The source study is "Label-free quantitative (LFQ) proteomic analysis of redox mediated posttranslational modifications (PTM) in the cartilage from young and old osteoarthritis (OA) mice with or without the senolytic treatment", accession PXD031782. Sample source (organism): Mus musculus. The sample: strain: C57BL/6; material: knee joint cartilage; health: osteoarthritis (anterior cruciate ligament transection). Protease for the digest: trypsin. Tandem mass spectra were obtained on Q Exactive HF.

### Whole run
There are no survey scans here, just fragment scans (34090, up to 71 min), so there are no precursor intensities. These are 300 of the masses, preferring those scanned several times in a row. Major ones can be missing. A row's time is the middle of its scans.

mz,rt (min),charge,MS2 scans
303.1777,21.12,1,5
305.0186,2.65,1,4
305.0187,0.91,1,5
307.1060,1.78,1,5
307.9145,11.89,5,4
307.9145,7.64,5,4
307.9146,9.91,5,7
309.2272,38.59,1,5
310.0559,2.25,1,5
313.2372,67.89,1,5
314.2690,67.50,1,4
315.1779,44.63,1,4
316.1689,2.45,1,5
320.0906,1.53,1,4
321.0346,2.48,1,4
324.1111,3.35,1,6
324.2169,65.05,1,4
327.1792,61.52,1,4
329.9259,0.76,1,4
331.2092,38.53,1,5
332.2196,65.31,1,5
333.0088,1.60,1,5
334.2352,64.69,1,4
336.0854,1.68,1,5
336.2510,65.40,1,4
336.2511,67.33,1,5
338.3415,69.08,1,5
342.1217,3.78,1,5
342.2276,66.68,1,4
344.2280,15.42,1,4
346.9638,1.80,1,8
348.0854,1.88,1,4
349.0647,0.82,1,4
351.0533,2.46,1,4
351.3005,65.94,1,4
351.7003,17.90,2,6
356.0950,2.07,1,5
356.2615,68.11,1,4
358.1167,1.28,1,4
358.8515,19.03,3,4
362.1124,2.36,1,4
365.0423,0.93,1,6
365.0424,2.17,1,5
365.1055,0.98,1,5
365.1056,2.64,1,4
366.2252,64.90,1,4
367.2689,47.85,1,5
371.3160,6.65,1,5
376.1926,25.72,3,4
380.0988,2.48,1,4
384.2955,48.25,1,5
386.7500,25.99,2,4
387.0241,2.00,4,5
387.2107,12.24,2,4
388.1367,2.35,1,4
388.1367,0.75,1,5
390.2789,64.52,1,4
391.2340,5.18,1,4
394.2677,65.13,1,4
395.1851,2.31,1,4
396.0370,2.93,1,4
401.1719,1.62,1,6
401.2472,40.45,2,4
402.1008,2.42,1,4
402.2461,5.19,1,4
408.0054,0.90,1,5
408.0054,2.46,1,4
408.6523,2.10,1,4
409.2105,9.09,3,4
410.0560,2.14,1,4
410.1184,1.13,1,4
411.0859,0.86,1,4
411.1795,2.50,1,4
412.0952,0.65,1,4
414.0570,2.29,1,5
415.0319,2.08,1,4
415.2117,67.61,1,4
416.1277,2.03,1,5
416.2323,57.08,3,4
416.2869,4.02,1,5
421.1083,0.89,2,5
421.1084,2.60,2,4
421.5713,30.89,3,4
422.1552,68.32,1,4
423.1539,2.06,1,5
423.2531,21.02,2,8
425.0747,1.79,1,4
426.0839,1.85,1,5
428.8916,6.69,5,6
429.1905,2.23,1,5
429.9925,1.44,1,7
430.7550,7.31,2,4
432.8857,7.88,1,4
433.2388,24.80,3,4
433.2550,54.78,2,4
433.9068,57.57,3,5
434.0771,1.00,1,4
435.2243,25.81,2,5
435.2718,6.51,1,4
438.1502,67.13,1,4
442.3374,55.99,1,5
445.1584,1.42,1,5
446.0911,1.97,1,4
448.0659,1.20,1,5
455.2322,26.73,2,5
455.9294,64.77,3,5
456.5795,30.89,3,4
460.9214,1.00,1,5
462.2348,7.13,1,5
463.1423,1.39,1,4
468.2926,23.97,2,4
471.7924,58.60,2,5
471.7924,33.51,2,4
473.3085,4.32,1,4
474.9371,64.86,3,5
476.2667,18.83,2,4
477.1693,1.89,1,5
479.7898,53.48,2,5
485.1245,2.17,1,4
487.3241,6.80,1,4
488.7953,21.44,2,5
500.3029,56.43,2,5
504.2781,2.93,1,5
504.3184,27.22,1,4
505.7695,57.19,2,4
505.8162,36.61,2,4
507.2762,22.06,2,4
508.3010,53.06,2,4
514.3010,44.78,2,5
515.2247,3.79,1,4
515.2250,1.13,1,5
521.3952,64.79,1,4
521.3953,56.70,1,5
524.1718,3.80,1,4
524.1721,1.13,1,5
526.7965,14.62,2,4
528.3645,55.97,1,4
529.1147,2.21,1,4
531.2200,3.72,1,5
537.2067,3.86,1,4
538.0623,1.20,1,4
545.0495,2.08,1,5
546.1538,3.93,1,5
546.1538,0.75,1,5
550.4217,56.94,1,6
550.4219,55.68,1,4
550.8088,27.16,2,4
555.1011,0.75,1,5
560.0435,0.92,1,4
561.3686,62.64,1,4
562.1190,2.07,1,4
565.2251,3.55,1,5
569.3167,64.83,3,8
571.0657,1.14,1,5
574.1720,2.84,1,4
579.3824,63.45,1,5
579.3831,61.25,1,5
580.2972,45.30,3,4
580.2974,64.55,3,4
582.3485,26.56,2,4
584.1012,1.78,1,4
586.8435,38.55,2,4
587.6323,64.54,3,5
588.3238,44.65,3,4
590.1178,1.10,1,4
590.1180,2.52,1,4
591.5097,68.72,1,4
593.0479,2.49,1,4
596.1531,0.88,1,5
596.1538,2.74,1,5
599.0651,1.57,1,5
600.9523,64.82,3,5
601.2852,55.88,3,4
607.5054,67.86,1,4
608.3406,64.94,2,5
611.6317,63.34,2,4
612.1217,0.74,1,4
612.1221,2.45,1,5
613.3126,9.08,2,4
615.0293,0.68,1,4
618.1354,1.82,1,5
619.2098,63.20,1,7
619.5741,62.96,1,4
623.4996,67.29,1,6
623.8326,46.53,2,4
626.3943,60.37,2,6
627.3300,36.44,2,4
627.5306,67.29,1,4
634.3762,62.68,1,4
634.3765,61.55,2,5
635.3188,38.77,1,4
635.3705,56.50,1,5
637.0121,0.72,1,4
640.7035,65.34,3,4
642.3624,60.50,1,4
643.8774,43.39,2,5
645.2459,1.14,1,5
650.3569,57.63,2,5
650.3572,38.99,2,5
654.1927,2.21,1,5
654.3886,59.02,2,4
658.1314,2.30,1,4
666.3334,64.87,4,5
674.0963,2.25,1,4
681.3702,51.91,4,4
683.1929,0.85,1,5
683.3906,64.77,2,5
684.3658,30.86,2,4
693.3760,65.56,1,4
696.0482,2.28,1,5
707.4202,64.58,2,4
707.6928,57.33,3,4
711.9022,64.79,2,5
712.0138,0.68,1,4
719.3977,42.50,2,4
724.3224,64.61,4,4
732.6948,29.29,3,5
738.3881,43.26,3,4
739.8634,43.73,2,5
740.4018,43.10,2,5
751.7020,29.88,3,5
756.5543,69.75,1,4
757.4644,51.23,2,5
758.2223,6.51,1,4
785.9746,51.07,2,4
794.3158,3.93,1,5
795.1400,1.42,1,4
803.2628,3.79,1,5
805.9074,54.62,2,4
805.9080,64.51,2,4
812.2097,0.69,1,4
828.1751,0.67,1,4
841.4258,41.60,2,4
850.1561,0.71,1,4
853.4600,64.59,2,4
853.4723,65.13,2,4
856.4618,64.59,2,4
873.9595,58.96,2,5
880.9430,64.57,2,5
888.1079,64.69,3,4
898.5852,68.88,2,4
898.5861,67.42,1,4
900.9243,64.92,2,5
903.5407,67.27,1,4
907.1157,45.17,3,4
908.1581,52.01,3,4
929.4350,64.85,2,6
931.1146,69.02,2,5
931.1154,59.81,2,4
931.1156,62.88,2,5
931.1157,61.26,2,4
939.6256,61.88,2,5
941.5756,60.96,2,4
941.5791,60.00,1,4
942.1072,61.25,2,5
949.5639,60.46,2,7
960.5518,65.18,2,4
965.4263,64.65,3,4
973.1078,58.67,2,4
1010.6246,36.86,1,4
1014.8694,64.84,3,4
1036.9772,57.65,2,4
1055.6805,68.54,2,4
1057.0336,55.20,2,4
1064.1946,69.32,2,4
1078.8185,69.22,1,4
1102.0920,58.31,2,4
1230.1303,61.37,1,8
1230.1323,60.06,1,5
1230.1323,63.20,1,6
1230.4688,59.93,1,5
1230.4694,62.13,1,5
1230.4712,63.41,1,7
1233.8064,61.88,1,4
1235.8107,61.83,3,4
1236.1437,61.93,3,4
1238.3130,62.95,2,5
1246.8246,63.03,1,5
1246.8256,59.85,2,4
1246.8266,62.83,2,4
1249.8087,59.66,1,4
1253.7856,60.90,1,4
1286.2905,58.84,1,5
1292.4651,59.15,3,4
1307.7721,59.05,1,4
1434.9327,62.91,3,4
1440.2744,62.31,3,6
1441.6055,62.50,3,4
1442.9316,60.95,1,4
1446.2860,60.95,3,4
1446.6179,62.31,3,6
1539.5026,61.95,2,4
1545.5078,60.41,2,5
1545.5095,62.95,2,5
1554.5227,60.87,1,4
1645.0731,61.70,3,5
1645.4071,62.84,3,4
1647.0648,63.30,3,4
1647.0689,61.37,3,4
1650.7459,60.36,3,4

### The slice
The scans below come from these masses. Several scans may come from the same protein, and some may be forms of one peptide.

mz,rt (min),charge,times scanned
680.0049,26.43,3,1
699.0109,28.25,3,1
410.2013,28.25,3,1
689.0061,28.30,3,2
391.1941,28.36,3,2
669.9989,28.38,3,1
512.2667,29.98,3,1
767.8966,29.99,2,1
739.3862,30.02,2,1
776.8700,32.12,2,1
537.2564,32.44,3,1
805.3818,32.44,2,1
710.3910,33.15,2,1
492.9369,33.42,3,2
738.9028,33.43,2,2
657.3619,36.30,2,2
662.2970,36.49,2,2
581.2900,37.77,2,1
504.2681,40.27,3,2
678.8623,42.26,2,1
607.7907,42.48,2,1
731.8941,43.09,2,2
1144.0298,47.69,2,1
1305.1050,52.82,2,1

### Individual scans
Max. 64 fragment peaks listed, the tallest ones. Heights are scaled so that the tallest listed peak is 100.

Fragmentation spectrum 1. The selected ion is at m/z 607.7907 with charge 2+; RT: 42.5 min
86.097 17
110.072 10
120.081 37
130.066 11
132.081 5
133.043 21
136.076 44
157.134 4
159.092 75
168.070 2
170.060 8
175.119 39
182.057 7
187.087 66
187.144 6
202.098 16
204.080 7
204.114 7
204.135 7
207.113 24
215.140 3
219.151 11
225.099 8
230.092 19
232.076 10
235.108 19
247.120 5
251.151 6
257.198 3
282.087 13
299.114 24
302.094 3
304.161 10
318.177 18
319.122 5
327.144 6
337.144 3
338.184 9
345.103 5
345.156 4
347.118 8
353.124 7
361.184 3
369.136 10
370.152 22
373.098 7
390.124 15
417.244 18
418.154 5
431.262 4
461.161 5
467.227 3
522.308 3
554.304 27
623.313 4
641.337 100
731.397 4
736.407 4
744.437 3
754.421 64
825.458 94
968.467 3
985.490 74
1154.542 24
Proposed sequence: [Carbamyl]-WC[Carbamidomethyl]ALSHLER [85%]
Ion assignments: [(175.119, "y1"), (304.161, "y2"), (417.244, "y3"), (554.304, "y4"), (641.337, "y5"), (754.421, "y6"), (825.458, "y7"), (985.490, "y8"), (230.092, "b1"), (390.124, "b2"), (461.161, "b3"), (736.407, "y6-H2O"), (968.467, "y8-NH3"), (202.098, "a1"), (204.080, "C[Carbamidomethyl]A-CO internal"), (225.099, "SH internal"), (232.076, "C[Carbamidomethyl]A internal"), (251.151, "HL internal"), (338.184, "LSH internal"), (467.227, "SHLE internal"), (86.097, "imm L/I"), (110.072, "imm H"), (133.043, "imm C(cam)"), (159.092, "imm W")]

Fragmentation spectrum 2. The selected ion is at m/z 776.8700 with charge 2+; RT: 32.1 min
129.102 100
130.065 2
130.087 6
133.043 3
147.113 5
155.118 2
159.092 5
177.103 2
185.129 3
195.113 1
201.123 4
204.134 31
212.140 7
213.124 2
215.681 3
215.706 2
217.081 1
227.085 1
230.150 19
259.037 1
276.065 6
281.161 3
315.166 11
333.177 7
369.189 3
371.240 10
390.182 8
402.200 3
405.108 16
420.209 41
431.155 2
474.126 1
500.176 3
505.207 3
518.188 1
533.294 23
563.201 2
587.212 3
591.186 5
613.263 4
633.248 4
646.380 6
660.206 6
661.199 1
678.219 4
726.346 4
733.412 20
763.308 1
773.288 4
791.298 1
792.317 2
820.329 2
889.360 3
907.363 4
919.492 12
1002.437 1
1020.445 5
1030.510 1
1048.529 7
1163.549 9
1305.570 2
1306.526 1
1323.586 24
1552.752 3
Proposed sequence: TKC[Carbamidomethyl]DEWSIISEGK [99%]
Ion assignments: [(147.113, "y1"), (204.134, "y2"), (333.177, "y3"), (420.209, "y4"), (533.294, "y5"), (646.380, "y6"), (733.412, "y7"), (919.492, "y8"), (1048.529, "y9"), (1163.549, "y10"), (1323.586, "y11"), (726.346, "y12^2+"), (230.150, "b2"), (390.182, "b3"), (505.207, "b4"), (820.329, "b6"), (907.363, "b7"), (1020.445, "b8"), (129.102, "y1-H2O"), (130.087, "y1-NH3"), (315.166, "y3-H2O"), (402.200, "y4-H2O"), (1305.570, "y11-H2O"), (212.140, "b2-H2O"), (213.124, "b2-NH3"), (1002.437, "b8-H2O"), (201.123, "SI internal"), (217.081, "SE internal"), (276.065, "C[Carbamidomethyl]D internal"), (405.108, "C[Carbamidomethyl]DE internal"), (431.155, "DEW internal"), (518.188, "DEWS internal"), (591.186, "C[Carbamidomethyl]DEW internal"), (133.043, "imm C(cam)"), (159.092, "imm W")]

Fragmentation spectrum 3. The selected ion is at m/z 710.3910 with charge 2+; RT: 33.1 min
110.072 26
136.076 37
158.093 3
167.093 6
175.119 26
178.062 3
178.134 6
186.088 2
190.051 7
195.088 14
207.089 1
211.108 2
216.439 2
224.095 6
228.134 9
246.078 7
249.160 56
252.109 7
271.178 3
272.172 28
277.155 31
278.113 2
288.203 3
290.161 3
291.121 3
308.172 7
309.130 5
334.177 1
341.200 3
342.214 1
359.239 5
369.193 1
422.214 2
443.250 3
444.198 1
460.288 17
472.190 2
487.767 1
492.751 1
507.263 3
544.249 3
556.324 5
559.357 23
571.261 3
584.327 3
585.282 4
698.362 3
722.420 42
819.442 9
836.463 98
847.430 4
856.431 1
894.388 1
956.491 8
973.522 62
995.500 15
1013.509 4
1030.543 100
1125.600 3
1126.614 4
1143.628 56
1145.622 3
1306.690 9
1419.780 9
Proposed sequence: LYLGHNYVTAIR [99%]
Ion assignments: [(175.119, "y1"), (288.203, "y2"), (359.239, "y3"), (460.288, "y4"), (559.357, "y5"), (722.420, "y6"), (836.463, "y7"), (973.522, "y8"), (1030.543, "y9"), (1143.628, "y10"), (1306.690, "y11"), (277.155, "b2"), (698.362, "b6"), (158.093, "y1-NH3"), (271.178, "y2-NH3"), (342.214, "y3-NH3"), (819.442, "y7-NH3"), (956.491, "y8-NH3"), (1013.509, "y9-NH3"), (507.263, "y9-NH3^2+"), (422.214, "b7-H2O^2+"), (249.160, "a2"), (1419.780, "prec"), (167.093, "GH-CO internal"), (195.088, "GH internal"), (252.109, "HN internal"), (278.113, "NY internal"), (308.172, "LGH internal"), (309.130, "GHN internal"), (334.177, "YLG internal"), (110.072, "imm H"), (136.076, "imm Y")]

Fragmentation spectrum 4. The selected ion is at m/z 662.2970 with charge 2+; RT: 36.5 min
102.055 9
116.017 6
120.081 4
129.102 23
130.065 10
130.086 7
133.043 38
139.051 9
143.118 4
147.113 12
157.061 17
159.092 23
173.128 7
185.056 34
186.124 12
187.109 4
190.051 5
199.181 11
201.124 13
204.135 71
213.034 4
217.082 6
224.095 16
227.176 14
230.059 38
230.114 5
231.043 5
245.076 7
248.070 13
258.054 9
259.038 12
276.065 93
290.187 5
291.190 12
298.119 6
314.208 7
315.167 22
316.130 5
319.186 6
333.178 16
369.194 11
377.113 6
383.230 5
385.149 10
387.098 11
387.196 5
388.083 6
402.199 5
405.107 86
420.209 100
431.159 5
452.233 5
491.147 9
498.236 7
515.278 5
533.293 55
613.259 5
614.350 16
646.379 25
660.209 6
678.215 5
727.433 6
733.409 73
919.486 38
Compared with scan 2, this peptide measures about 229.15 Da lighter. The peaks in common include that scan's y1, y2, y3, y4, y5, y6, y7 and y8. Moved by the same mass: scan 2's b4 to 276.065 (b2 here), b7 to 678.215 (b5 here).
Proposed sequence: C[Carbamidomethyl]DEWSIISEGK [99%]
Ion assignments: [(147.113, "y1"), (204.135, "y2"), (333.178, "y3"), (420.209, "y4"), (533.293, "y5"), (646.379, "y6"), (733.409, "y7"), (919.486, "y8"), (276.065, "b2"), (405.107, "b3"), (678.215, "b5"), (129.102, "y1-H2O"), (130.086, "y1-NH3"), (186.124, "y2-H2O"), (187.109, "y2-NH3"), (315.167, "y3-H2O"), (402.199, "y4-H2O"), (515.278, "y5-H2O"), (258.054, "b2-H2O"), (387.098, "b3-H2O"), (660.209, "b5-H2O"), (133.043, "a1"), (248.070, "a2"), (377.113, "a3"), (173.128, "SI-CO internal"), (199.181, "II-CO internal"), (201.124, "SI internal"), (217.082, "SE internal"), (227.176, "II internal"), (245.076, "DE internal"), (298.119, "EW-H2O internal"), (314.208, "SII internal"), (316.130, "EW internal"), (431.159, "DEW internal"), (102.055, "imm E"), (159.092, "imm W")]

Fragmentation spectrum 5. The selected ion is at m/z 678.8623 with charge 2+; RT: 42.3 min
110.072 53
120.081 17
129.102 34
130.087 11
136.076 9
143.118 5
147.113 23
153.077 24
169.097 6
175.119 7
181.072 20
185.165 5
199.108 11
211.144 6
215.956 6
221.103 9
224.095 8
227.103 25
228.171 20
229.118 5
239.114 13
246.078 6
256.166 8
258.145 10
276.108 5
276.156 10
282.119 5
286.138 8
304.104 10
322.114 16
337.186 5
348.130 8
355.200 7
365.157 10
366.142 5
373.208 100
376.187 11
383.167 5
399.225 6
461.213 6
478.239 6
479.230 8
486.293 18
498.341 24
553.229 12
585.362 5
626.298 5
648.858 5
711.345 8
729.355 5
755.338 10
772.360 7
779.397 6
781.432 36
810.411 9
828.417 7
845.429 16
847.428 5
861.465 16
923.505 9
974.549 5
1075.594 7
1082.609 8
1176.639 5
Proposed sequence: [Carbamyl]-HTTIFEVLPEK [90%]
Ion assignments: [(147.113, "y1"), (276.156, "y2"), (373.208, "y3"), (486.293, "y4"), (585.362, "y5"), (861.465, "y7"), (974.549, "y8"), (1075.594, "y9"), (1176.639, "y10"), (181.072, "b1"), (282.119, "b2"), (383.167, "b3"), (772.360, "b6"), (129.102, "y1-H2O"), (130.087, "y1-NH3"), (258.145, "y2-H2O"), (355.200, "y3-H2O"), (365.157, "b3-H2O"), (478.239, "b4-H2O"), (153.077, "a1"), (199.108, "PE-CO internal"), (211.144, "LP internal"), (227.103, "PE internal"), (229.118, "EV internal"), (376.187, "FEV internal"), (110.072, "imm H"), (120.081, "imm F")]

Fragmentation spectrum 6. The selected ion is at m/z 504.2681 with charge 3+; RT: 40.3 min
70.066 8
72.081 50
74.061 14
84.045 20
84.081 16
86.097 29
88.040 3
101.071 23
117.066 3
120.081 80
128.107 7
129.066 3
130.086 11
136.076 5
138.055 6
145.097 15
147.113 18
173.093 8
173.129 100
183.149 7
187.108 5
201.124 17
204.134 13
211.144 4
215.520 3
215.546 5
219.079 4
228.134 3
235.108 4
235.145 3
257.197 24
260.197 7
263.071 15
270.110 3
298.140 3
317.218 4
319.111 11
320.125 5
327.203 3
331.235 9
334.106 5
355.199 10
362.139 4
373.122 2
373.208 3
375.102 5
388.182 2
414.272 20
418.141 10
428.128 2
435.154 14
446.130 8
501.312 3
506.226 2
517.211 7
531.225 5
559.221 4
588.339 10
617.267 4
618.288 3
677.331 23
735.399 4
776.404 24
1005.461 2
Proposed sequence: [Carbamidomethyl]-SKDFQLFSSPLGK [70%]
Ion assignments: [(147.113, "y1"), (74.061, "y1^2+"), (204.134, "y2"), (317.218, "y3"), (414.272, "y4"), (501.312, "y5"), (588.339, "y6"), (735.399, "y7"), (388.182, "b3"), (776.404, "b6"), (130.086, "y1-NH3"), (187.108, "y2-NH3"), (117.066, "a1"), (355.199, "SPLG internal"), (70.066, "imm P"), (84.045, "imm Q-NH3"), (84.081, "imm K-NH3"), (86.097, "imm L/I"), (88.040, "imm D"), (101.071, "imm Q"), (120.081, "imm F")]

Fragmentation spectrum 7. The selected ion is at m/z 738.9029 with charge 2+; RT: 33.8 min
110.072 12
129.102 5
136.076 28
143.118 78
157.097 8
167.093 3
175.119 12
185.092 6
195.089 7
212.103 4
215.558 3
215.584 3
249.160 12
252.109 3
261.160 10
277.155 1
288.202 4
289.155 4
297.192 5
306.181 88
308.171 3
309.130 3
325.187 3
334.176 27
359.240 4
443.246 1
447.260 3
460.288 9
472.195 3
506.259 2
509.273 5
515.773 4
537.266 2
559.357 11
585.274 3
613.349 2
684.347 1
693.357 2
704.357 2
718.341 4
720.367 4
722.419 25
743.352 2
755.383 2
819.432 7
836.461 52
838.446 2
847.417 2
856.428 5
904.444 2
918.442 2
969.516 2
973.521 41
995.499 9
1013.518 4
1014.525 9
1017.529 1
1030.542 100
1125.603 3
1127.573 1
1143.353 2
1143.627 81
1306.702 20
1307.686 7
Relative to scan 3, this peptide measures about 57.02 Da heavier. Shared peaks include scan 3's y3, y4, y5, y6, y7, y8, y9 and y10. Moved by the same mass: that scan's b2 to 334.176, b6 to 755.383.
Proposed sequence: [Carbamidomethyl]-LYLGHNYVTAIR [70%]
Ion assignments: [(175.119, "y1"), (288.202, "y2"), (359.240, "y3"), (460.288, "y4"), (559.357, "y5"), (722.419, "y6"), (836.461, "y7"), (973.521, "y8"), (1030.542, "y9"), (515.773, "y9^2+"), (1143.627, "y10"), (334.176, "b2"), (447.260, "b3"), (755.383, "b6"), (918.442, "b7"), (819.432, "y7-NH3"), (1013.518, "y9-NH3"), (143.118, "a1"), (306.181, "a2"), (167.093, "GH-CO internal"), (195.089, "GH internal"), (249.160, "YL-CO internal"), (252.109, "HN internal"), (277.155, "YL internal"), (308.171, "LGH internal"), (309.130, "GHN internal"), (472.195, "GHNY internal"), (110.072, "imm H"), (136.076, "imm Y")]

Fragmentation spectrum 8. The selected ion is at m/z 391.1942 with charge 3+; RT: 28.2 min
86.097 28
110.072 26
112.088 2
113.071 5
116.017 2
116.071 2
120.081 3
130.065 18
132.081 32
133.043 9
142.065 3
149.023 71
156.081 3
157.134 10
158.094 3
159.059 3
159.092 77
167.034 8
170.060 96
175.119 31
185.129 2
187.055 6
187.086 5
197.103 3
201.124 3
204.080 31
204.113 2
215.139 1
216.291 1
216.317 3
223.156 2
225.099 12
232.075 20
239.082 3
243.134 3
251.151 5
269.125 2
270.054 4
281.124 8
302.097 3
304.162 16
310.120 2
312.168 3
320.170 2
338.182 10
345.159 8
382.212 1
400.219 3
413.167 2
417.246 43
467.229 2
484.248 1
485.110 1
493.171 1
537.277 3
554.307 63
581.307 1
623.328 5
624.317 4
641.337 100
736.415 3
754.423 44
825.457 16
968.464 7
Compared with scan 1, this peptide measures about 43.01 Da lighter. Shared peaks include that scan's y1, y2, y3, y4, y5, y6 and y7.
Proposed sequence: WC[Carbamidomethyl]ALSHLER [99%]
Ion assignments: [(175.119, "y1"), (304.162, "y2"), (417.246, "y3"), (554.307, "y4"), (641.337, "y5"), (754.423, "y6"), (825.457, "y7"), (158.094, "y1-NH3"), (400.219, "y3-NH3"), (537.277, "y4-NH3"), (623.328, "y5-H2O"), (312.168, "y5-H2O^2+"), (736.415, "y6-H2O"), (968.464, "y8-NH3"), (157.134, "AL-CO internal"), (185.129, "AL internal"), (197.103, "SH-CO internal"), (201.124, "LS internal"), (204.080, "C[Carbamidomethyl]A-CO internal"), (215.139, "LE-CO internal"), (223.156, "HL-CO internal"), (225.099, "SH internal"), (232.075, "C[Carbamidomethyl]A internal"), (243.134, "LE internal"), (251.151, "HL internal"), (320.170, "LSH-H2O internal"), (338.182, "LSH internal"), (345.159, "C[Carbamidomethyl]AL internal"), (467.229, "SHLE internal"), (86.097, "imm L/I"), (110.072, "imm H"), (112.088, "imm R-NH3"), (133.043, "imm C(cam)"), (159.092, "imm W")]

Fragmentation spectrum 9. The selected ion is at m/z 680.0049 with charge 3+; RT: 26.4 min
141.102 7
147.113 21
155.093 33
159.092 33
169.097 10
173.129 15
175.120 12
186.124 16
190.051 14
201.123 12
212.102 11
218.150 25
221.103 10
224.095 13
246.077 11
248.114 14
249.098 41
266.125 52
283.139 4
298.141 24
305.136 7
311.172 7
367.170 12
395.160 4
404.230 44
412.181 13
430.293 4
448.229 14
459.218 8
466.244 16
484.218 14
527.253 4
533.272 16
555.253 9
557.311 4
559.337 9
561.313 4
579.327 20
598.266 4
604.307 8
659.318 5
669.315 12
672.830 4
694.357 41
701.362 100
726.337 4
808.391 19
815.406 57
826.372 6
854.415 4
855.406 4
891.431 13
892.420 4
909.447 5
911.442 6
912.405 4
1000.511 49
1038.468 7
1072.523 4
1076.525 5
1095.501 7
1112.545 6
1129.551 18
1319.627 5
Proposed sequence: HQTVLDNTEGKNPAEWAK [99%]
Ion assignments: [(147.113, "y1"), (218.150, "y2"), (404.230, "y3"), (533.272, "y4"), (604.307, "y5"), (701.362, "y6"), (815.406, "y7"), (1000.511, "y9"), (1129.551, "y10"), (672.830, "y12^2+"), (266.125, "b2"), (367.170, "b3"), (466.244, "b4"), (579.327, "b5"), (694.357, "b6"), (808.391, "b7"), (909.447, "b8"), (1038.468, "b9"), (1095.501, "b10"), (669.315, "b12^2+"), (201.123, "y2-NH3"), (1112.545, "y10-NH3"), (248.114, "b2-H2O"), (249.098, "b2-NH3"), (448.229, "b4-H2O"), (561.313, "b5-H2O"), (891.431, "b8-H2O"), (892.420, "b8-NH3"), (1319.627, "b12-H2O"), (141.102, "PA-CO internal"), (169.097, "PA internal"), (186.124, "GK internal"), (212.102, "NP internal"), (283.139, "NPA internal"), (298.141, "PAE internal"), (412.181, "NPAE internal"), (484.218, "PAEW internal"), (555.253, "PAEWA internal"), (159.092, "imm W")]

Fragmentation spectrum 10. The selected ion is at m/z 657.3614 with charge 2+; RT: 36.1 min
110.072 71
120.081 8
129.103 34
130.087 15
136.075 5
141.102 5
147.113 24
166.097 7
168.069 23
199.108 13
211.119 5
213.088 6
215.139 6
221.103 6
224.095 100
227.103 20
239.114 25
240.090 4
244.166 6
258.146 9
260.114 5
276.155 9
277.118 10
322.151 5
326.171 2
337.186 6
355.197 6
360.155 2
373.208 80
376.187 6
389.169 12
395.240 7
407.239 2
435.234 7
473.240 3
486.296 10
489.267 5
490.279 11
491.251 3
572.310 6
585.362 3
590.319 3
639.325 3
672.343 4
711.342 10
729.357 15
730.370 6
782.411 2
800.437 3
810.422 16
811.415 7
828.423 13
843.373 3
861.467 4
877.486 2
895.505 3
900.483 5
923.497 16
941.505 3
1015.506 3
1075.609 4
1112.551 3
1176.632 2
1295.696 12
Compared with scan 5, this peptide measures about 43.00 Da lighter. Recurring here: scan 5's y1, y2, y3, y4, y5, y7, y9 and y10. Shifted by that mass: scan 5's b2 to 239.114, b6 to 729.357.
Proposed sequence: HTTIFEVLPEK [99%]
Ion assignments: [(147.113, "y1"), (276.155, "y2"), (373.208, "y3"), (486.296, "y4"), (585.362, "y5"), (861.467, "y7"), (1075.609, "y9"), (1176.632, "y10"), (239.114, "b2"), (729.357, "b6"), (828.423, "b7"), (941.505, "b8"), (129.103, "y1-H2O"), (130.087, "y1-NH3"), (258.146, "y2-H2O"), (355.197, "y3-H2O"), (221.103, "b2-H2O"), (322.151, "b3-H2O"), (435.234, "b4-H2O"), (711.342, "b6-H2O"), (810.422, "b7-H2O"), (923.497, "b8-H2O"), (211.119, "a2"), (199.108, "PE-CO internal"), (215.139, "TI internal"), (227.103, "PE internal"), (277.118, "FE internal"), (376.187, "FEV internal"), (491.251, "TIFE internal"), (110.072, "imm H"), (120.081, "imm F")]

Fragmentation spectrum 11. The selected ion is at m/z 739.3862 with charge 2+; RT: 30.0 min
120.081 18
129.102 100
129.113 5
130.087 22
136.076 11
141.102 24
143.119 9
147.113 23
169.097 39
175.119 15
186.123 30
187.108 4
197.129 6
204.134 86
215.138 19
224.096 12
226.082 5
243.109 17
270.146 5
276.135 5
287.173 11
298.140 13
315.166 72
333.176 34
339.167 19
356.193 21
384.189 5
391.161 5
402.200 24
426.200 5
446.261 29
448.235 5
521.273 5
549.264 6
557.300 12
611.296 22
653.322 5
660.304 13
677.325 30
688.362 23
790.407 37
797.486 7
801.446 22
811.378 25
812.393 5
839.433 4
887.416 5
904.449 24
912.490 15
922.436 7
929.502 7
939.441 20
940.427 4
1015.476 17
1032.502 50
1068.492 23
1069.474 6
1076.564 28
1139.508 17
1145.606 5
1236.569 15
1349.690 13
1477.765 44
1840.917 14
Proposed sequence: KGTDFQLNQLEGK [99%]
Ion assignments: [(147.113, "y1"), (204.134, "y2"), (333.176, "y3"), (446.261, "y4"), (688.362, "y6"), (801.446, "y7"), (929.502, "y8"), (1076.564, "y9"), (186.123, "b2"), (287.173, "b3"), (402.200, "b4"), (549.264, "b5"), (677.325, "b6"), (339.167, "b6^2+"), (790.407, "b7"), (904.449, "b8"), (1032.502, "b9"), (1145.606, "b10"), (129.102, "y1-H2O"), (130.087, "y1-NH3"), (187.108, "y2-NH3"), (315.166, "y3-H2O"), (557.300, "y5-NH3"), (912.490, "y8-NH3"), (169.097, "b2-NH3"), (270.146, "b3-NH3"), (384.189, "b4-H2O"), (660.304, "b6-NH3"), (887.416, "b8-NH3"), (1015.476, "b9-NH3"), (521.273, "a5"), (1477.765, "prec"), (243.109, "NQ internal"), (276.135, "FQ internal"), (356.193, "QLN internal"), (391.161, "DFQ internal"), (120.081, "imm F")]

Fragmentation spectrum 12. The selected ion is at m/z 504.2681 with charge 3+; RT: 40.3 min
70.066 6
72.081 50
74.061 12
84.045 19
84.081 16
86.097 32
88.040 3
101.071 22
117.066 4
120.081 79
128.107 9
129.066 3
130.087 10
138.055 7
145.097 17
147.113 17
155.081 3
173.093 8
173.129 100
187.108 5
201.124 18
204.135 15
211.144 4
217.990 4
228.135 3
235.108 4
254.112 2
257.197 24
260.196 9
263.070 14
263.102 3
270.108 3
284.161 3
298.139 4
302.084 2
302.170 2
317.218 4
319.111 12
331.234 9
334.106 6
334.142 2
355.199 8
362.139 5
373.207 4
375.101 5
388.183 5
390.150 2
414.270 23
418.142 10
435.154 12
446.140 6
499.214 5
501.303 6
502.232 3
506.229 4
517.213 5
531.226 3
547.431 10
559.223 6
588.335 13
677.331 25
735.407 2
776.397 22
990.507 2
Proposed sequence: [Carbamidomethyl]-SKDFQLFSSPLGK [70%]
Ion assignments: [(147.113, "y1"), (74.061, "y1^2+"), (204.135, "y2"), (317.218, "y3"), (414.270, "y4"), (501.303, "y5"), (588.335, "y6"), (735.407, "y7"), (388.183, "b3"), (776.397, "b6"), (130.087, "y1-NH3"), (187.108, "y2-NH3"), (117.066, "a1"), (355.199, "SPLG internal"), (70.066, "imm P"), (84.045, "imm Q-NH3"), (84.081, "imm K-NH3"), (86.097, "imm L/I"), (88.040, "imm D"), (101.071, "imm Q"), (120.081, "imm F")]

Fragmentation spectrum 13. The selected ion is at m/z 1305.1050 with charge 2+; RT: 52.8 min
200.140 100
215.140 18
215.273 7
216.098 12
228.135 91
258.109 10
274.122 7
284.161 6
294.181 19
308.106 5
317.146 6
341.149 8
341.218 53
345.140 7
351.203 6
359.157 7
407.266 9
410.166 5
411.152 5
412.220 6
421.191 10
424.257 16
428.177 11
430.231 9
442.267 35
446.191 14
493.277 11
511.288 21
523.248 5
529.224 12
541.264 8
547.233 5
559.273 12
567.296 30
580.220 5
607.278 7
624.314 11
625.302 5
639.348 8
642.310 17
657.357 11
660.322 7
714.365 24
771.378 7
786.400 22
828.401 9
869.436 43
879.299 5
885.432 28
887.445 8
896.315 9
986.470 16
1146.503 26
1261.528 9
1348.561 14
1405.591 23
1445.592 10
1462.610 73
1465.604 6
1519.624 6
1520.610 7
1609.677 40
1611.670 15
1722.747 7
Proposed sequence: [Carbamidomethyl]-AVLTSQETLFGGSDC[Carbamidomethyl]TGNFC[Carbamidomethyl]LFK [75%]
Ion assignments: [(294.181, "y2"), (407.266, "y3"), (567.296, "y4"), (714.365, "y5"), (828.401, "y6"), (885.432, "y7"), (986.470, "y8"), (1146.503, "y9"), (1261.528, "y10"), (1348.561, "y11"), (1405.591, "y12"), (1462.610, "y13"), (1609.677, "y14"), (228.135, "b2"), (341.218, "b3"), (442.267, "b4"), (657.357, "b6"), (786.400, "b7"), (887.445, "b8"), (1445.592, "y13-NH3"), (424.257, "b4-H2O"), (511.288, "b5-H2O"), (639.348, "b6-H2O"), (869.436, "b8-H2O"), (200.140, "a2"), (215.140, "LT internal"), (216.098, "SQ internal"), (258.109, "QE internal"), (274.122, "C[Carbamidomethyl]L internal"), (308.106, "FC[Carbamidomethyl] internal"), (317.146, "TSQ internal"), (345.140, "SQE internal"), (359.157, "QET internal"), (421.191, "FC[Carbamidomethyl]L internal"), (430.231, "LTSQ internal"), (446.191, "TSQE internal")]

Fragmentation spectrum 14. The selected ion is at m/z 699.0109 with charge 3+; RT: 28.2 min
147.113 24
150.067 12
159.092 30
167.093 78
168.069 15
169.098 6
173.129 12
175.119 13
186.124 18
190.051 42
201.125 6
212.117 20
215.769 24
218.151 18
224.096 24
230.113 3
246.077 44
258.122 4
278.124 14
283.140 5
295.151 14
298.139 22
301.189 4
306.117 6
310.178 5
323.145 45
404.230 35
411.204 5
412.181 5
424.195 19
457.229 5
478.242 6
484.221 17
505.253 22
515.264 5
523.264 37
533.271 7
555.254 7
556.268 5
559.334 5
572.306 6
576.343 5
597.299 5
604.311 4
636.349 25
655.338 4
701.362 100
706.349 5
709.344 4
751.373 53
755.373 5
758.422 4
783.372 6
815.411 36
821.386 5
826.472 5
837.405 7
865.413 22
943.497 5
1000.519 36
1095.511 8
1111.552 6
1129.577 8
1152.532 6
Proposed sequence: [Carbamidomethyl]-HQTVLDNTEGKNPAEWAK [40%]; H[Carbamidomethyl]QTVLDNTEGKNPAEWAK [30%]
The site of the modification is ambiguous.
Ion assignments, assuming the first: [(147.113, "y1"), (218.151, "y2"), (404.230, "y3"), (533.271, "y4"), (604.311, "y5"), (701.362, "y6"), (815.411, "y7"), (943.497, "y8"), (1000.519, "y9"), (1129.577, "y10"), (323.145, "b2"), (424.195, "b3"), (523.264, "b4"), (636.349, "b5"), (751.373, "b6"), (865.413, "b7"), (1095.511, "b9"), (1152.532, "b10"), (201.125, "y2-NH3"), (515.264, "y4-H2O"), (1111.552, "y10-H2O"), (306.117, "b2-NH3"), (505.253, "b4-H2O"), (837.405, "b15-H2O^2+"), (167.093, "a1"), (295.151, "a2"), (169.098, "PA internal"), (186.124, "GK internal"), (230.113, "QT internal"), (283.140, "NPA internal"), (298.139, "PAE internal"), (412.181, "NPAE internal"), (484.221, "PAEW internal"), (555.254, "PAEWA internal"), (159.092, "imm W")]

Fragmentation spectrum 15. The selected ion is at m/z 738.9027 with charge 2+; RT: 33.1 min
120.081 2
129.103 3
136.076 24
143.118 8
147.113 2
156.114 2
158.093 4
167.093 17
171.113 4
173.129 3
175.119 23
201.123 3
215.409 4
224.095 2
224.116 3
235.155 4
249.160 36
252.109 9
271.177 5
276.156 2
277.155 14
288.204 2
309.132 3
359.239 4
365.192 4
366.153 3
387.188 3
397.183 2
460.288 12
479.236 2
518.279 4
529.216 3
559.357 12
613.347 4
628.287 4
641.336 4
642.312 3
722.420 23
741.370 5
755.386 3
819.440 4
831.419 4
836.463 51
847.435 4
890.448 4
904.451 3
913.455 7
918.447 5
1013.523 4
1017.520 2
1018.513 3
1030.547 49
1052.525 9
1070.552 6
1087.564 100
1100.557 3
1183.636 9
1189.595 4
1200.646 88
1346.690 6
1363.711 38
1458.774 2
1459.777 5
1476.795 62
Compared with scan 3, the neutral mass is about 57.02 Da heavier. Recurring here: scan 3's b2, y1, y2, y3, y4, y5, y6 and y7. Moved by the same mass: scan 3's b6 to 755.386, y8 to 1030.547, y9 to 1087.564, y10 to 1200.646, y11 to 1363.711.
Proposed sequence: LYLGH[Carbamidomethyl]NYVTAIR [90%]
Ion assignments: [(175.119, "y1"), (288.204, "y2"), (359.239, "y3"), (460.288, "y4"), (559.357, "y5"), (722.420, "y6"), (836.463, "y7"), (1030.547, "y8"), (1087.564, "y9"), (1200.646, "y10"), (1363.711, "y11"), (277.155, "b2"), (641.336, "b5"), (755.386, "b6"), (918.447, "b7"), (1017.520, "b8"), (1189.595, "b10"), (158.093, "y1-NH3"), (271.177, "y2-NH3"), (819.440, "y7-NH3"), (1013.523, "y8-NH3"), (1346.690, "y11-NH3"), (1100.557, "b9-H2O"), (249.160, "a2"), (613.347, "a5"), (890.448, "a7"), (1476.795, "prec"), (143.118, "LG-CO internal"), (171.113, "LG internal"), (173.129, "VT-CO internal"), (201.123, "VT internal"), (224.116, "GH[Carbamidomethyl]-CO internal"), (252.109, "GH[Carbamidomethyl] internal"), (309.132, "H[Carbamidomethyl]N internal"), (365.192, "LGH[Carbamidomethyl] internal"), (366.153, "GH[Carbamidomethyl]N internal"), (479.236, "LGH[Carbamidomethyl]N internal"), (529.216, "GH[Carbamidomethyl]NY internal"), (136.076, "imm Y")]

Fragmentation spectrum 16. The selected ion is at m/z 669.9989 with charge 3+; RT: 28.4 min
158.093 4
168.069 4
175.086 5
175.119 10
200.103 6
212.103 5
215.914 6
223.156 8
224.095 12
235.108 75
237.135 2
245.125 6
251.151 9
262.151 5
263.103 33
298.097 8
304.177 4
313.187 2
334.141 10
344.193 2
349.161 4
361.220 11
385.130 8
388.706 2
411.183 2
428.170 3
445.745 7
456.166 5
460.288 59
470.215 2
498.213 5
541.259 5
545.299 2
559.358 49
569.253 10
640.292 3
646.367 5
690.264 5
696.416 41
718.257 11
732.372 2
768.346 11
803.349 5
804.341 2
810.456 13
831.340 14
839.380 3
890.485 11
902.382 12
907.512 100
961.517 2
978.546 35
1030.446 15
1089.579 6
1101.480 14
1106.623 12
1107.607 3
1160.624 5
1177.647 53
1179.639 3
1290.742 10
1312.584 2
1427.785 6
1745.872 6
Proposed sequence: DFASC[Carbamidomethyl]HLAQAPNHVVVSR [99%]
Ion assignments: [(175.119, "y1"), (262.151, "y2"), (361.220, "y3"), (460.288, "y4"), (559.358, "y5"), (696.416, "y6"), (810.456, "y7"), (907.512, "y8"), (978.546, "y9"), (1106.623, "y10"), (1177.647, "y11"), (1290.742, "y12"), (1427.785, "y13"), (1745.872, "y16"), (263.103, "b2"), (334.141, "b3"), (718.257, "b6"), (831.340, "b7"), (902.382, "b8"), (1030.446, "b9"), (1101.480, "b10"), (1312.584, "b12"), (158.093, "y1-NH3"), (245.125, "y2-NH3"), (344.193, "y3-NH3"), (890.485, "y8-NH3"), (445.745, "y8-NH3^2+"), (961.517, "y9-NH3"), (1089.579, "y10-NH3"), (545.299, "y10-NH3^2+"), (1160.624, "y11-NH3"), (235.108, "a2"), (690.264, "a6"), (803.349, "a7"), (200.103, "AQ internal"), (212.103, "PN internal"), (223.156, "HL-CO internal"), (237.135, "HV internal"), (251.151, "HL internal"), (298.097, "C[Carbamidomethyl]H internal"), (313.187, "LAQ internal"), (349.161, "PNH internal"), (385.130, "SC[Carbamidomethyl]H internal"), (411.183, "C[Carbamidomethyl]HL internal"), (456.166, "ASC[Carbamidomethyl]H internal"), (498.213, "SC[Carbamidomethyl]HL internal"), (646.367, "PNHVVV internal")]

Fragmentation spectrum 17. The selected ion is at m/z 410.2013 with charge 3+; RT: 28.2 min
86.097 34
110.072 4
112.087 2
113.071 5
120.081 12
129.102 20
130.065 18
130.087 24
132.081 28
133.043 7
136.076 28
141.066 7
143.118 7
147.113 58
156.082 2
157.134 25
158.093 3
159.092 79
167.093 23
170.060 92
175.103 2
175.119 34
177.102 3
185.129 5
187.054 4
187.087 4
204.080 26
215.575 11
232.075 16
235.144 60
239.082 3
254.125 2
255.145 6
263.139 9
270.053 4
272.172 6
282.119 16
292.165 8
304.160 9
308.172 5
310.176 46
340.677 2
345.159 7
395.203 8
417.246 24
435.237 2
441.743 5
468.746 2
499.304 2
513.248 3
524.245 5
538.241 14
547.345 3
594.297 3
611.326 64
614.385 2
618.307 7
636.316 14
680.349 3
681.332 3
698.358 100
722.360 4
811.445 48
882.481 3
Relative to scan 8, this peptide measures about 57.02 Da heavier. Shared peaks include that scan's y1, y2 and y3. Shifted by that mass: scan 8's y4 to 611.326, y5 to 698.358, y6 to 811.445, y7 to 882.481.
Proposed sequence: WC[Carbamidomethyl]ALSH[Carbamidomethyl]LER [90%]
Ion assignments: [(175.119, "y1"), (304.160, "y2"), (417.246, "y3"), (611.326, "y4"), (698.358, "y5"), (811.445, "y6"), (882.481, "y7"), (441.743, "y7^2+"), (158.093, "y1-NH3"), (594.297, "y4-NH3"), (680.349, "y5-H2O"), (681.332, "y5-NH3"), (340.677, "y5-H2O^2+"), (513.248, "y8-NH3^2+"), (345.159, "C[Carbamidomethyl]AL internal"), (395.203, "LSH[Carbamidomethyl] internal"), (524.245, "SH[Carbamidomethyl]LE internal"), (86.097, "imm L/I"), (110.072, "imm H"), (112.087, "imm R-NH3"), (133.043, "imm C(cam)"), (159.092, "imm W")]

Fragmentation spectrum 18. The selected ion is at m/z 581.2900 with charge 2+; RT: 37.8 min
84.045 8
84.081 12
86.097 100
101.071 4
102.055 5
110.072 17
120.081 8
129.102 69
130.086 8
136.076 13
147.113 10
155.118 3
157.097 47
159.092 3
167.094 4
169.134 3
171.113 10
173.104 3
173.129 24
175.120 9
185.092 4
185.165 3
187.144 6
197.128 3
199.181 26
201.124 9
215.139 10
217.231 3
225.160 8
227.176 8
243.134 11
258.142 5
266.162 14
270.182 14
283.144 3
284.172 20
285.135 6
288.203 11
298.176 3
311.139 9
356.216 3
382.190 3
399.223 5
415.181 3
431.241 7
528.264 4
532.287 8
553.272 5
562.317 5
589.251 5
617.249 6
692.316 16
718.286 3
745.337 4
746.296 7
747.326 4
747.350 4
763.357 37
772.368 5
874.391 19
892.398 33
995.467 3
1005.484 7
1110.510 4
Proposed sequence: [Carbamyl]-LLEAC[Carbamidomethyl]TFHK [90%]
Ion assignments: [(147.113, "y1"), (284.172, "y2"), (431.241, "y3"), (532.287, "y4"), (692.316, "y5"), (763.357, "y6"), (892.398, "y7"), (1005.484, "y8"), (157.097, "b1"), (270.182, "b2"), (399.223, "b3"), (130.086, "y1-NH3"), (266.162, "y2-H2O"), (874.391, "y7-H2O"), (129.102, "a1"), (215.139, "LE-CO internal"), (243.134, "LE internal"), (285.135, "FH internal"), (84.045, "imm E-H2O"), (84.081, "imm K-NH3"), (86.097, "imm L/I"), (102.055, "imm E"), (110.072, "imm H"), (120.081, "imm F")]

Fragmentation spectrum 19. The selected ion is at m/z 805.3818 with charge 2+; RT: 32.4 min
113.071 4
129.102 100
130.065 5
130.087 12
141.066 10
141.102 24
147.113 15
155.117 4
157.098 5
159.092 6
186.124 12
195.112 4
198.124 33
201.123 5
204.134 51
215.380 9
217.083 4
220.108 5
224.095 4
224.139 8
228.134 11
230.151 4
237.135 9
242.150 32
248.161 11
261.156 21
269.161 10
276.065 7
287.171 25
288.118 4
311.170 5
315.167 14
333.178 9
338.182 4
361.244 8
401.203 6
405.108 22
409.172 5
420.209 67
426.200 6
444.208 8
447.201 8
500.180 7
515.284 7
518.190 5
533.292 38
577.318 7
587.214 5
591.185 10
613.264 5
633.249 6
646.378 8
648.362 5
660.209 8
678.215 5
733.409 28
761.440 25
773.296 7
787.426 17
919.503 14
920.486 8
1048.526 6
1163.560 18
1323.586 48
Compared with scan 2, this peptide measures about 57.02 Da heavier. Shared peaks include that scan's y3, y4, y5, y6, y7, y9, y10 and y11. Shifted by that mass: scan 2's b2 to 287.171, b3 to 447.201.
Proposed sequence: [Carbamidomethyl]-TKC[Carbamidomethyl]DEWSIISEGK [70%]
Ion assignments: [(147.113, "y1"), (204.134, "y2"), (333.178, "y3"), (420.209, "y4"), (533.292, "y5"), (646.378, "y6"), (733.409, "y7"), (1048.526, "y9"), (1163.560, "y10"), (1323.586, "y11"), (287.171, "b2"), (447.201, "b3"), (129.102, "y1-H2O"), (130.087, "y1-NH3"), (186.124, "y2-H2O"), (315.167, "y3-H2O"), (515.284, "y5-H2O"), (269.161, "b2-H2O"), (201.123, "SI internal"), (217.083, "SE internal"), (276.065, "C[Carbamidomethyl]D internal"), (405.108, "C[Carbamidomethyl]DE internal"), (518.190, "DEWS internal"), (591.185, "C[Carbamidomethyl]DEW internal"), (159.092, "imm W")]

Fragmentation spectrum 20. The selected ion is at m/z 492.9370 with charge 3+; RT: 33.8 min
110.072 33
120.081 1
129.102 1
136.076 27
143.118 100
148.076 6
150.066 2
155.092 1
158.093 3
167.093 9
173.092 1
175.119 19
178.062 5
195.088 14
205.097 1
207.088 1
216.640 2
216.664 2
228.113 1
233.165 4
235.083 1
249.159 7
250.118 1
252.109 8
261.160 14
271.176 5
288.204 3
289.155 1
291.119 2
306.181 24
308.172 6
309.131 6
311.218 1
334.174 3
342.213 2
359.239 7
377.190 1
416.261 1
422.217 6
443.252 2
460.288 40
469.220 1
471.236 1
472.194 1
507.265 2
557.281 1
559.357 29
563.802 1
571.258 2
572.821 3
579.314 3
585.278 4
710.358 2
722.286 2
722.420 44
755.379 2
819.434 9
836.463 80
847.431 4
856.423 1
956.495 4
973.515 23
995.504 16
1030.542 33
The same neutral mass as scan 15, in a different charge state. A modification may sit on another residue here, which would move the fragments between the two sites. The peaks in common include that scan's b6, y1, y2, y3, y4, y5, y6 and y7.
Proposed sequence: [Carbamidomethyl]-LYLGHNYVTAIR [75%]
Ion assignments: [(175.119, "y1"), (288.204, "y2"), (359.239, "y3"), (460.288, "y4"), (559.357, "y5"), (722.420, "y6"), (836.463, "y7"), (973.515, "y8"), (1030.542, "y9"), (334.174, "b2"), (755.379, "b6"), (158.093, "y1-NH3"), (271.176, "y2-NH3"), (342.213, "y3-NH3"), (819.434, "y7-NH3"), (956.495, "y8-NH3"), (507.265, "y9-NH3^2+"), (563.802, "y10-NH3^2+"), (143.118, "a1"), (306.181, "a2"), (167.093, "GH-CO internal"), (173.092, "TA internal"), (195.088, "GH internal"), (252.109, "HN internal"), (308.172, "LGH internal"), (309.131, "GHN internal"), (422.217, "LGHN internal"), (471.236, "YLGH internal"), (472.194, "GHNY internal"), (110.072, "imm H"), (136.076, "imm Y")]

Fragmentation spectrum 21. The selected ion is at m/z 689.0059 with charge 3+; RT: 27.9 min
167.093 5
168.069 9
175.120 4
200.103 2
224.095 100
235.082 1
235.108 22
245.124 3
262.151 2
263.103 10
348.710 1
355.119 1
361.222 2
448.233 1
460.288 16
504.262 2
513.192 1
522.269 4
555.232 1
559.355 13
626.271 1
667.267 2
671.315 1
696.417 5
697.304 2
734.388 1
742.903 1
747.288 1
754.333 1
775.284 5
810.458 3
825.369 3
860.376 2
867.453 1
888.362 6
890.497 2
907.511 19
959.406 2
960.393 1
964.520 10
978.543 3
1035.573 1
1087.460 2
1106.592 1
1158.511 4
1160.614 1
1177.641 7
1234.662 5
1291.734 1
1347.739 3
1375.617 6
Compared with scan 16, this peptide measures about 57.02 Da heavier. Recurring here: that scan's y3, y4, y5, y6, y7, y8, y9 and y11. Moved by the same mass: that scan's b6 to 775.284, b7 to 888.362, b8 to 959.406, b9 to 1087.460, b10 to 1158.511.
Proposed sequence: DFASC[Carbamidomethyl]H[Carbamidomethyl]LAQAPNHVVVSR [70%]
Ion assignments: [(175.120, "y1"), (262.151, "y2"), (361.222, "y3"), (460.288, "y4"), (559.355, "y5"), (696.417, "y6"), (348.710, "y6^2+"), (810.458, "y7"), (907.511, "y8"), (978.543, "y9"), (1106.592, "y10"), (1177.641, "y11"), (742.903, "y13^2+"), (263.103, "b2"), (775.284, "b6"), (888.362, "b7"), (959.406, "b8"), (1087.460, "b9"), (1158.511, "b10"), (245.124, "y2-NH3"), (890.497, "y8-NH3"), (1160.614, "y11-NH3"), (734.388, "y13-NH3^2+"), (235.108, "a2"), (747.288, "a6"), (860.376, "a7"), (200.103, "AQ internal"), (355.119, "C[Carbamidomethyl]H[Carbamidomethyl] internal"), (448.233, "PNHV internal"), (555.232, "SC[Carbamidomethyl]H[Carbamidomethyl]L internal")]

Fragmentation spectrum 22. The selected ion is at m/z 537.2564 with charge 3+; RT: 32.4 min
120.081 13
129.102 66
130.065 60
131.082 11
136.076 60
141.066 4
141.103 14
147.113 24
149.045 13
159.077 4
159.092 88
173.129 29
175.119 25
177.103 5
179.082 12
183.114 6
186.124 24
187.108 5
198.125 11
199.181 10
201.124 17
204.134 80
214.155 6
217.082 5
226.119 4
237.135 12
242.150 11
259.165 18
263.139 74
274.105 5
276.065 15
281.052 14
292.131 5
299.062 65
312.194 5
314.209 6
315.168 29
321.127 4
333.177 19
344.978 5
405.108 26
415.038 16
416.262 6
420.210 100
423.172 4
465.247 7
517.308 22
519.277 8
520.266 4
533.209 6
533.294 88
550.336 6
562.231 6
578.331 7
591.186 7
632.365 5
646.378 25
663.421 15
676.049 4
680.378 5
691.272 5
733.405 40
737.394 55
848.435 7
Compared with scan 2, this peptide measures about 57.02 Da heavier. The peaks in common include scan 2's y1, y2, y3, y4, y5, y6 and y7. Shifted by that mass: scan 2's b4 to 562.231.
Proposed sequence: [Carbamidomethyl]-TKC[Carbamidomethyl]DEWSIISEGK [85%]
Ion assignments: [(147.113, "y1"), (204.134, "y2"), (333.177, "y3"), (420.210, "y4"), (533.294, "y5"), (646.378, "y6"), (733.405, "y7"), (159.077, "b1"), (562.231, "b4"), (691.272, "b5"), (129.102, "y1-H2O"), (186.124, "y2-H2O"), (187.108, "y2-NH3"), (315.168, "y3-H2O"), (131.082, "a1"), (274.105, "SEG internal"), (314.209, "SII internal"), (405.108, "C[Carbamidomethyl]DE internal"), (591.186, "C[Carbamidomethyl]DEW internal"), (159.092, "imm W")]

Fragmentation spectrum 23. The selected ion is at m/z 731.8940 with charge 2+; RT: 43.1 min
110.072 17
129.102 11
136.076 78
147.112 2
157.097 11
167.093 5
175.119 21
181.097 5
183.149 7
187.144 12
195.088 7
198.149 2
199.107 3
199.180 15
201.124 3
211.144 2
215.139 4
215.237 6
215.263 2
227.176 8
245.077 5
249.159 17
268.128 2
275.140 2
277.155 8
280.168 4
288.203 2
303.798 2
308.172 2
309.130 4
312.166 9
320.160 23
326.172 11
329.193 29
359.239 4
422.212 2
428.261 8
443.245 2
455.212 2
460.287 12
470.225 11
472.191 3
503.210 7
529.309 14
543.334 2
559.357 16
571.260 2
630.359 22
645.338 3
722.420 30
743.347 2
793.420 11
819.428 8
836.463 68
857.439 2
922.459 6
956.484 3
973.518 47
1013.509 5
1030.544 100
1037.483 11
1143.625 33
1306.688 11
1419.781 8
Compared with scan 15, the neutral mass is about 14.02 Da lighter. Recurring here: scan 15's y1, y2, y3, y4, y5, y6 and y7.
Proposed sequence: [Carbamyl]-LYLGHNYVTAIR [90%]
Ion assignments: [(175.119, "y1"), (288.203, "y2"), (359.239, "y3"), (460.287, "y4"), (559.357, "y5"), (722.420, "y6"), (836.463, "y7"), (973.518, "y8"), (1030.544, "y9"), (1143.625, "y10"), (1306.688, "y11"), (157.097, "b1"), (320.160, "b2"), (819.428, "y7-NH3"), (956.484, "y8-NH3"), (1013.509, "y9-NH3"), (645.338, "y11-NH3^2+"), (129.102, "a1"), (167.093, "GH-CO internal"), (195.088, "GH internal"), (201.124, "VT internal"), (249.159, "YL-CO internal"), (277.155, "YL internal"), (308.172, "LGH internal"), (309.130, "GHN internal"), (422.212, "LGHN internal"), (472.191, "GHNY internal"), (110.072, "imm H"), (136.076, "imm Y")]

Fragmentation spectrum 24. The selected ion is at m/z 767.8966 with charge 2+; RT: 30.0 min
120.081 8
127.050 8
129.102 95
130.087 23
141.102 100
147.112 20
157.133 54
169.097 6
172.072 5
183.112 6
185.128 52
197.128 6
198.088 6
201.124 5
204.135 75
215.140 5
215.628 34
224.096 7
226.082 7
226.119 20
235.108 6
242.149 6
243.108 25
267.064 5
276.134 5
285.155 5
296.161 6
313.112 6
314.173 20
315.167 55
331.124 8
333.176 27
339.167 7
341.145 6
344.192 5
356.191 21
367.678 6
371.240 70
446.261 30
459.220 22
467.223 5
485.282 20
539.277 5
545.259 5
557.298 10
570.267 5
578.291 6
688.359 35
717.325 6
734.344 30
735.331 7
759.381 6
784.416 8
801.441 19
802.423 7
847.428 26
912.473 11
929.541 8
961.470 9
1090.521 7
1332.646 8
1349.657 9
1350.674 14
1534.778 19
Relative to scan 11, this peptide measures about 57.02 Da heavier. The peaks in common include that scan's y1, y2, y3, y4, y6 and y7. Moved by the same mass, divided by the ion's charge: scan 11's b3 to 344.192, b4 to 459.220, b6 to 734.344, b6^2+ to 367.678, b7 to 847.428.
Proposed sequence: [Carbamidomethyl]-KGTDFQLNQLEGK [70%]
Ion assignments: [(147.112, "y1"), (204.135, "y2"), (333.176, "y3"), (446.261, "y4"), (688.359, "y6"), (801.441, "y7"), (1349.657, "y12"), (344.192, "b3"), (459.220, "b4"), (734.344, "b6"), (367.678, "b6^2+"), (847.428, "b7"), (961.470, "b8"), (129.102, "y1-H2O"), (130.087, "y1-NH3"), (315.167, "y3-H2O"), (557.298, "y5-NH3"), (784.416, "y7-NH3"), (912.473, "y8-NH3"), (1332.646, "y12-NH3"), (226.119, "b2-NH3"), (717.325, "b6-NH3"), (759.381, "prec-NH3^2+"), (1534.778, "prec"), (242.149, "QL internal"), (243.108, "NQ internal"), (276.134, "FQ internal"), (356.191, "QLN internal"), (120.081, "imm F")]

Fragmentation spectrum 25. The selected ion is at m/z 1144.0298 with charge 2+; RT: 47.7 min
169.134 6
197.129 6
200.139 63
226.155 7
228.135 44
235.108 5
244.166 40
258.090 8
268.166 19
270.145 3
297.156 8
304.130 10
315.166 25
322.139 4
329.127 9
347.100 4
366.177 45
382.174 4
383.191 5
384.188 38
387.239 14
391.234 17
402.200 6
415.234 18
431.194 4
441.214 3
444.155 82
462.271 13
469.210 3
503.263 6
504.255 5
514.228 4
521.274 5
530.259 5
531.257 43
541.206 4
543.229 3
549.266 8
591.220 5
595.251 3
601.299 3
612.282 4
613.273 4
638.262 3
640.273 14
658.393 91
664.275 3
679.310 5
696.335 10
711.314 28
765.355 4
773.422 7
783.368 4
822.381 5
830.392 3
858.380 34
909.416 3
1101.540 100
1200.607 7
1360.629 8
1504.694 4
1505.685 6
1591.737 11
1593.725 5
Proposed sequence: [Carbamidomethyl]-AVSSFFSGSC[Carbamidomethyl]VPC[Carbamidomethyl]ADPVAFPK [75%]
Ion assignments: [(244.166, "y2"), (391.234, "y3"), (462.271, "y4"), (658.393, "y6"), (773.422, "y7"), (1101.540, "y10"), (1200.607, "y11"), (1360.629, "y12"), (1504.694, "y14"), (1591.737, "y15"), (228.135, "b2"), (315.166, "b3"), (402.200, "b4"), (549.266, "b5"), (696.335, "b6"), (783.368, "b7"), (226.155, "y2-H2O"), (297.156, "b3-H2O"), (384.188, "b4-H2O"), (531.257, "b5-H2O"), (765.355, "b7-H2O"), (822.381, "b8-H2O"), (909.416, "b9-H2O"), (200.139, "a2"), (521.274, "a5"), (169.134, "VP-CO internal"), (197.129, "VP internal"), (235.108, "SF internal"), (258.090, "PC[Carbamidomethyl] internal"), (268.166, "PVA internal"), (304.130, "SSF-H2O internal"), (322.139, "SSF internal"), (329.127, "PC[Carbamidomethyl]A internal"), (347.100, "C[Carbamidomethyl]AD internal"), (382.174, "SFF internal"), (383.191, "ADPV internal"), (415.234, "PVAF internal"), (444.155, "PC[Carbamidomethyl]AD internal"), (469.210, "SSFF internal"), (541.206, "PC[Carbamidomethyl]ADP internal"), (640.273, "PC[Carbamidomethyl]ADPV internal"), (1505.685, "y14 isotope")]

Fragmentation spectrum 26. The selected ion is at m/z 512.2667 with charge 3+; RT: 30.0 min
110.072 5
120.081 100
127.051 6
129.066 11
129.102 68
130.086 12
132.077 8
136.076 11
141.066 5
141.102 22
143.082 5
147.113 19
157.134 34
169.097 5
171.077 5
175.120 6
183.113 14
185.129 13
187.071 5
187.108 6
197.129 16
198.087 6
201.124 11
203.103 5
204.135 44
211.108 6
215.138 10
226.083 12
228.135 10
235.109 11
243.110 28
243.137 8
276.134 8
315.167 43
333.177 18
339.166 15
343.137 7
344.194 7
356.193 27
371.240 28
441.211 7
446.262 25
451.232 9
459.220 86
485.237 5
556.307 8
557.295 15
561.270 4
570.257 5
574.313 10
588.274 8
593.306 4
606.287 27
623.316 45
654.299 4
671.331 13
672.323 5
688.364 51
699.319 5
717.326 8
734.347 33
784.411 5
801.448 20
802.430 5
Against scan 11, this peptide measures about 57.02 Da heavier. The peaks in common include that scan's y1, y2, y3, y4, y6 and y7. Shifted by that mass: scan 11's b3 to 344.194, b4 to 459.220, b5 to 606.287, b6 to 734.347.
Proposed sequence: [Carbamidomethyl]-KGTDFQLNQLEGK [75%]
Ion assignments: [(147.113, "y1"), (204.135, "y2"), (333.177, "y3"), (446.262, "y4"), (688.364, "y6"), (801.448, "y7"), (344.194, "b3"), (459.220, "b4"), (606.287, "b5"), (734.347, "b6"), (129.102, "y1-H2O"), (130.086, "y1-NH3"), (187.108, "y2-NH3"), (315.167, "y3-H2O"), (556.307, "y5-H2O"), (557.295, "y5-NH3"), (671.331, "y6-NH3"), (441.211, "b4-H2O"), (588.274, "b5-H2O"), (717.326, "b6-NH3"), (187.071, "EG internal"), (228.135, "LN internal"), (243.110, "NQ internal"), (276.134, "FQ internal"), (356.193, "QLN internal"), (485.237, "NQLE internal"), (120.081, "imm F")]

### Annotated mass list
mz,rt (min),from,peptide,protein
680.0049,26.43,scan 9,HQTVLDNTEGKNPAEWAK,Tf
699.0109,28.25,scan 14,[Carbamidomethyl]-HQTVLDNTEGKNPAEWAK (only a guess),"Tf, if the peptide is right"
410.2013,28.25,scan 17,WC[Carbamidomethyl]ALSH[Carbamidomethyl]LER,Tf
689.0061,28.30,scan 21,DFASC[Carbamidomethyl]H[Carbamidomethyl]LAQAPNHVVVSR (uncertain),"Tf, if the peptide is right"
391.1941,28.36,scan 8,WC[Carbamidomethyl]ALSHLER,Tf
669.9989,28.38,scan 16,DFASC[Carbamidomethyl]HLAQAPNHVVVSR,Tf
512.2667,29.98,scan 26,[Carbamidomethyl]-KGTDFQLNQLEGK (uncertain),"Tf, if the peptide is right"
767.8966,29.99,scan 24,[Carbamidomethyl]-KGTDFQLNQLEGK (uncertain),"Tf, if the peptide is right"
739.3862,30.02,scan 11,KGTDFQLNQLEGK,Tf
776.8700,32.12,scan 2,TKC[Carbamidomethyl]DEWSIISEGK,Tf
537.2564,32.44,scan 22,[Carbamidomethyl]-TKC[Carbamidomethyl]DEWSIISEGK,Tf
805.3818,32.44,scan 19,[Carbamidomethyl]-TKC[Carbamidomethyl]DEWSIISEGK (uncertain),"Tf, if the peptide is right"
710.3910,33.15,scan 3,LYLGHNYVTAIR,Tf
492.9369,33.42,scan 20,[Carbamidomethyl]-LYLGHNYVTAIR (uncertain),"Tf, if the peptide is right"
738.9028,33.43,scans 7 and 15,LYLGH[Carbamidomethyl]NYVTAIR,Tf
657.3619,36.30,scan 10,HTTIFEVLPEK,Tf
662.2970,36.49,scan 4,C[Carbamidomethyl]DEWSIISEGK,Tf
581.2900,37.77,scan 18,[Carbamyl]-LLEAC[Carbamidomethyl]TFHK,Tf
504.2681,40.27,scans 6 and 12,[Carbamidomethyl]-SKDFQLFSSPLGK (uncertain),"Tf, if the peptide is right"
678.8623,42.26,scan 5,[Carbamyl]-HTTIFEVLPEK,Tf
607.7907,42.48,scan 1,[Carbamyl]-WC[Carbamidomethyl]ALSHLER,Tf
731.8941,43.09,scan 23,[Carbamyl]-LYLGHNYVTAIR,Tf
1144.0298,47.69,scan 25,[Carbamidomethyl]-AVSSFFSGSC[Carbamidomethyl]VPC[Carbamidomethyl]ADPVAFPK (uncertain),"Tf, if the peptide is right"
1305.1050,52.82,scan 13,[Carbamidomethyl]-AVLTSQETLFGGSDC[Carbamidomethyl]TGNFC[Carbamidomethyl]LFK (uncertain),"Tf, if the peptide is right"

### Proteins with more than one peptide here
- Scans 1, 2, 3, 4, 5, 8, 9, 10, 11, 15, 16, 17, 18, 22 and 23: 9 peptides of Serotransferrin (Tf, Q921I1). These scans cover residues 122-134, 226-236, 332-343, 362-383, 555-572, 593-610 and 688-696 of its 697 residues. Scans 6, 7, 12, 13, 14, 19, 20, 21, 24, 25 and 26 may belong here too.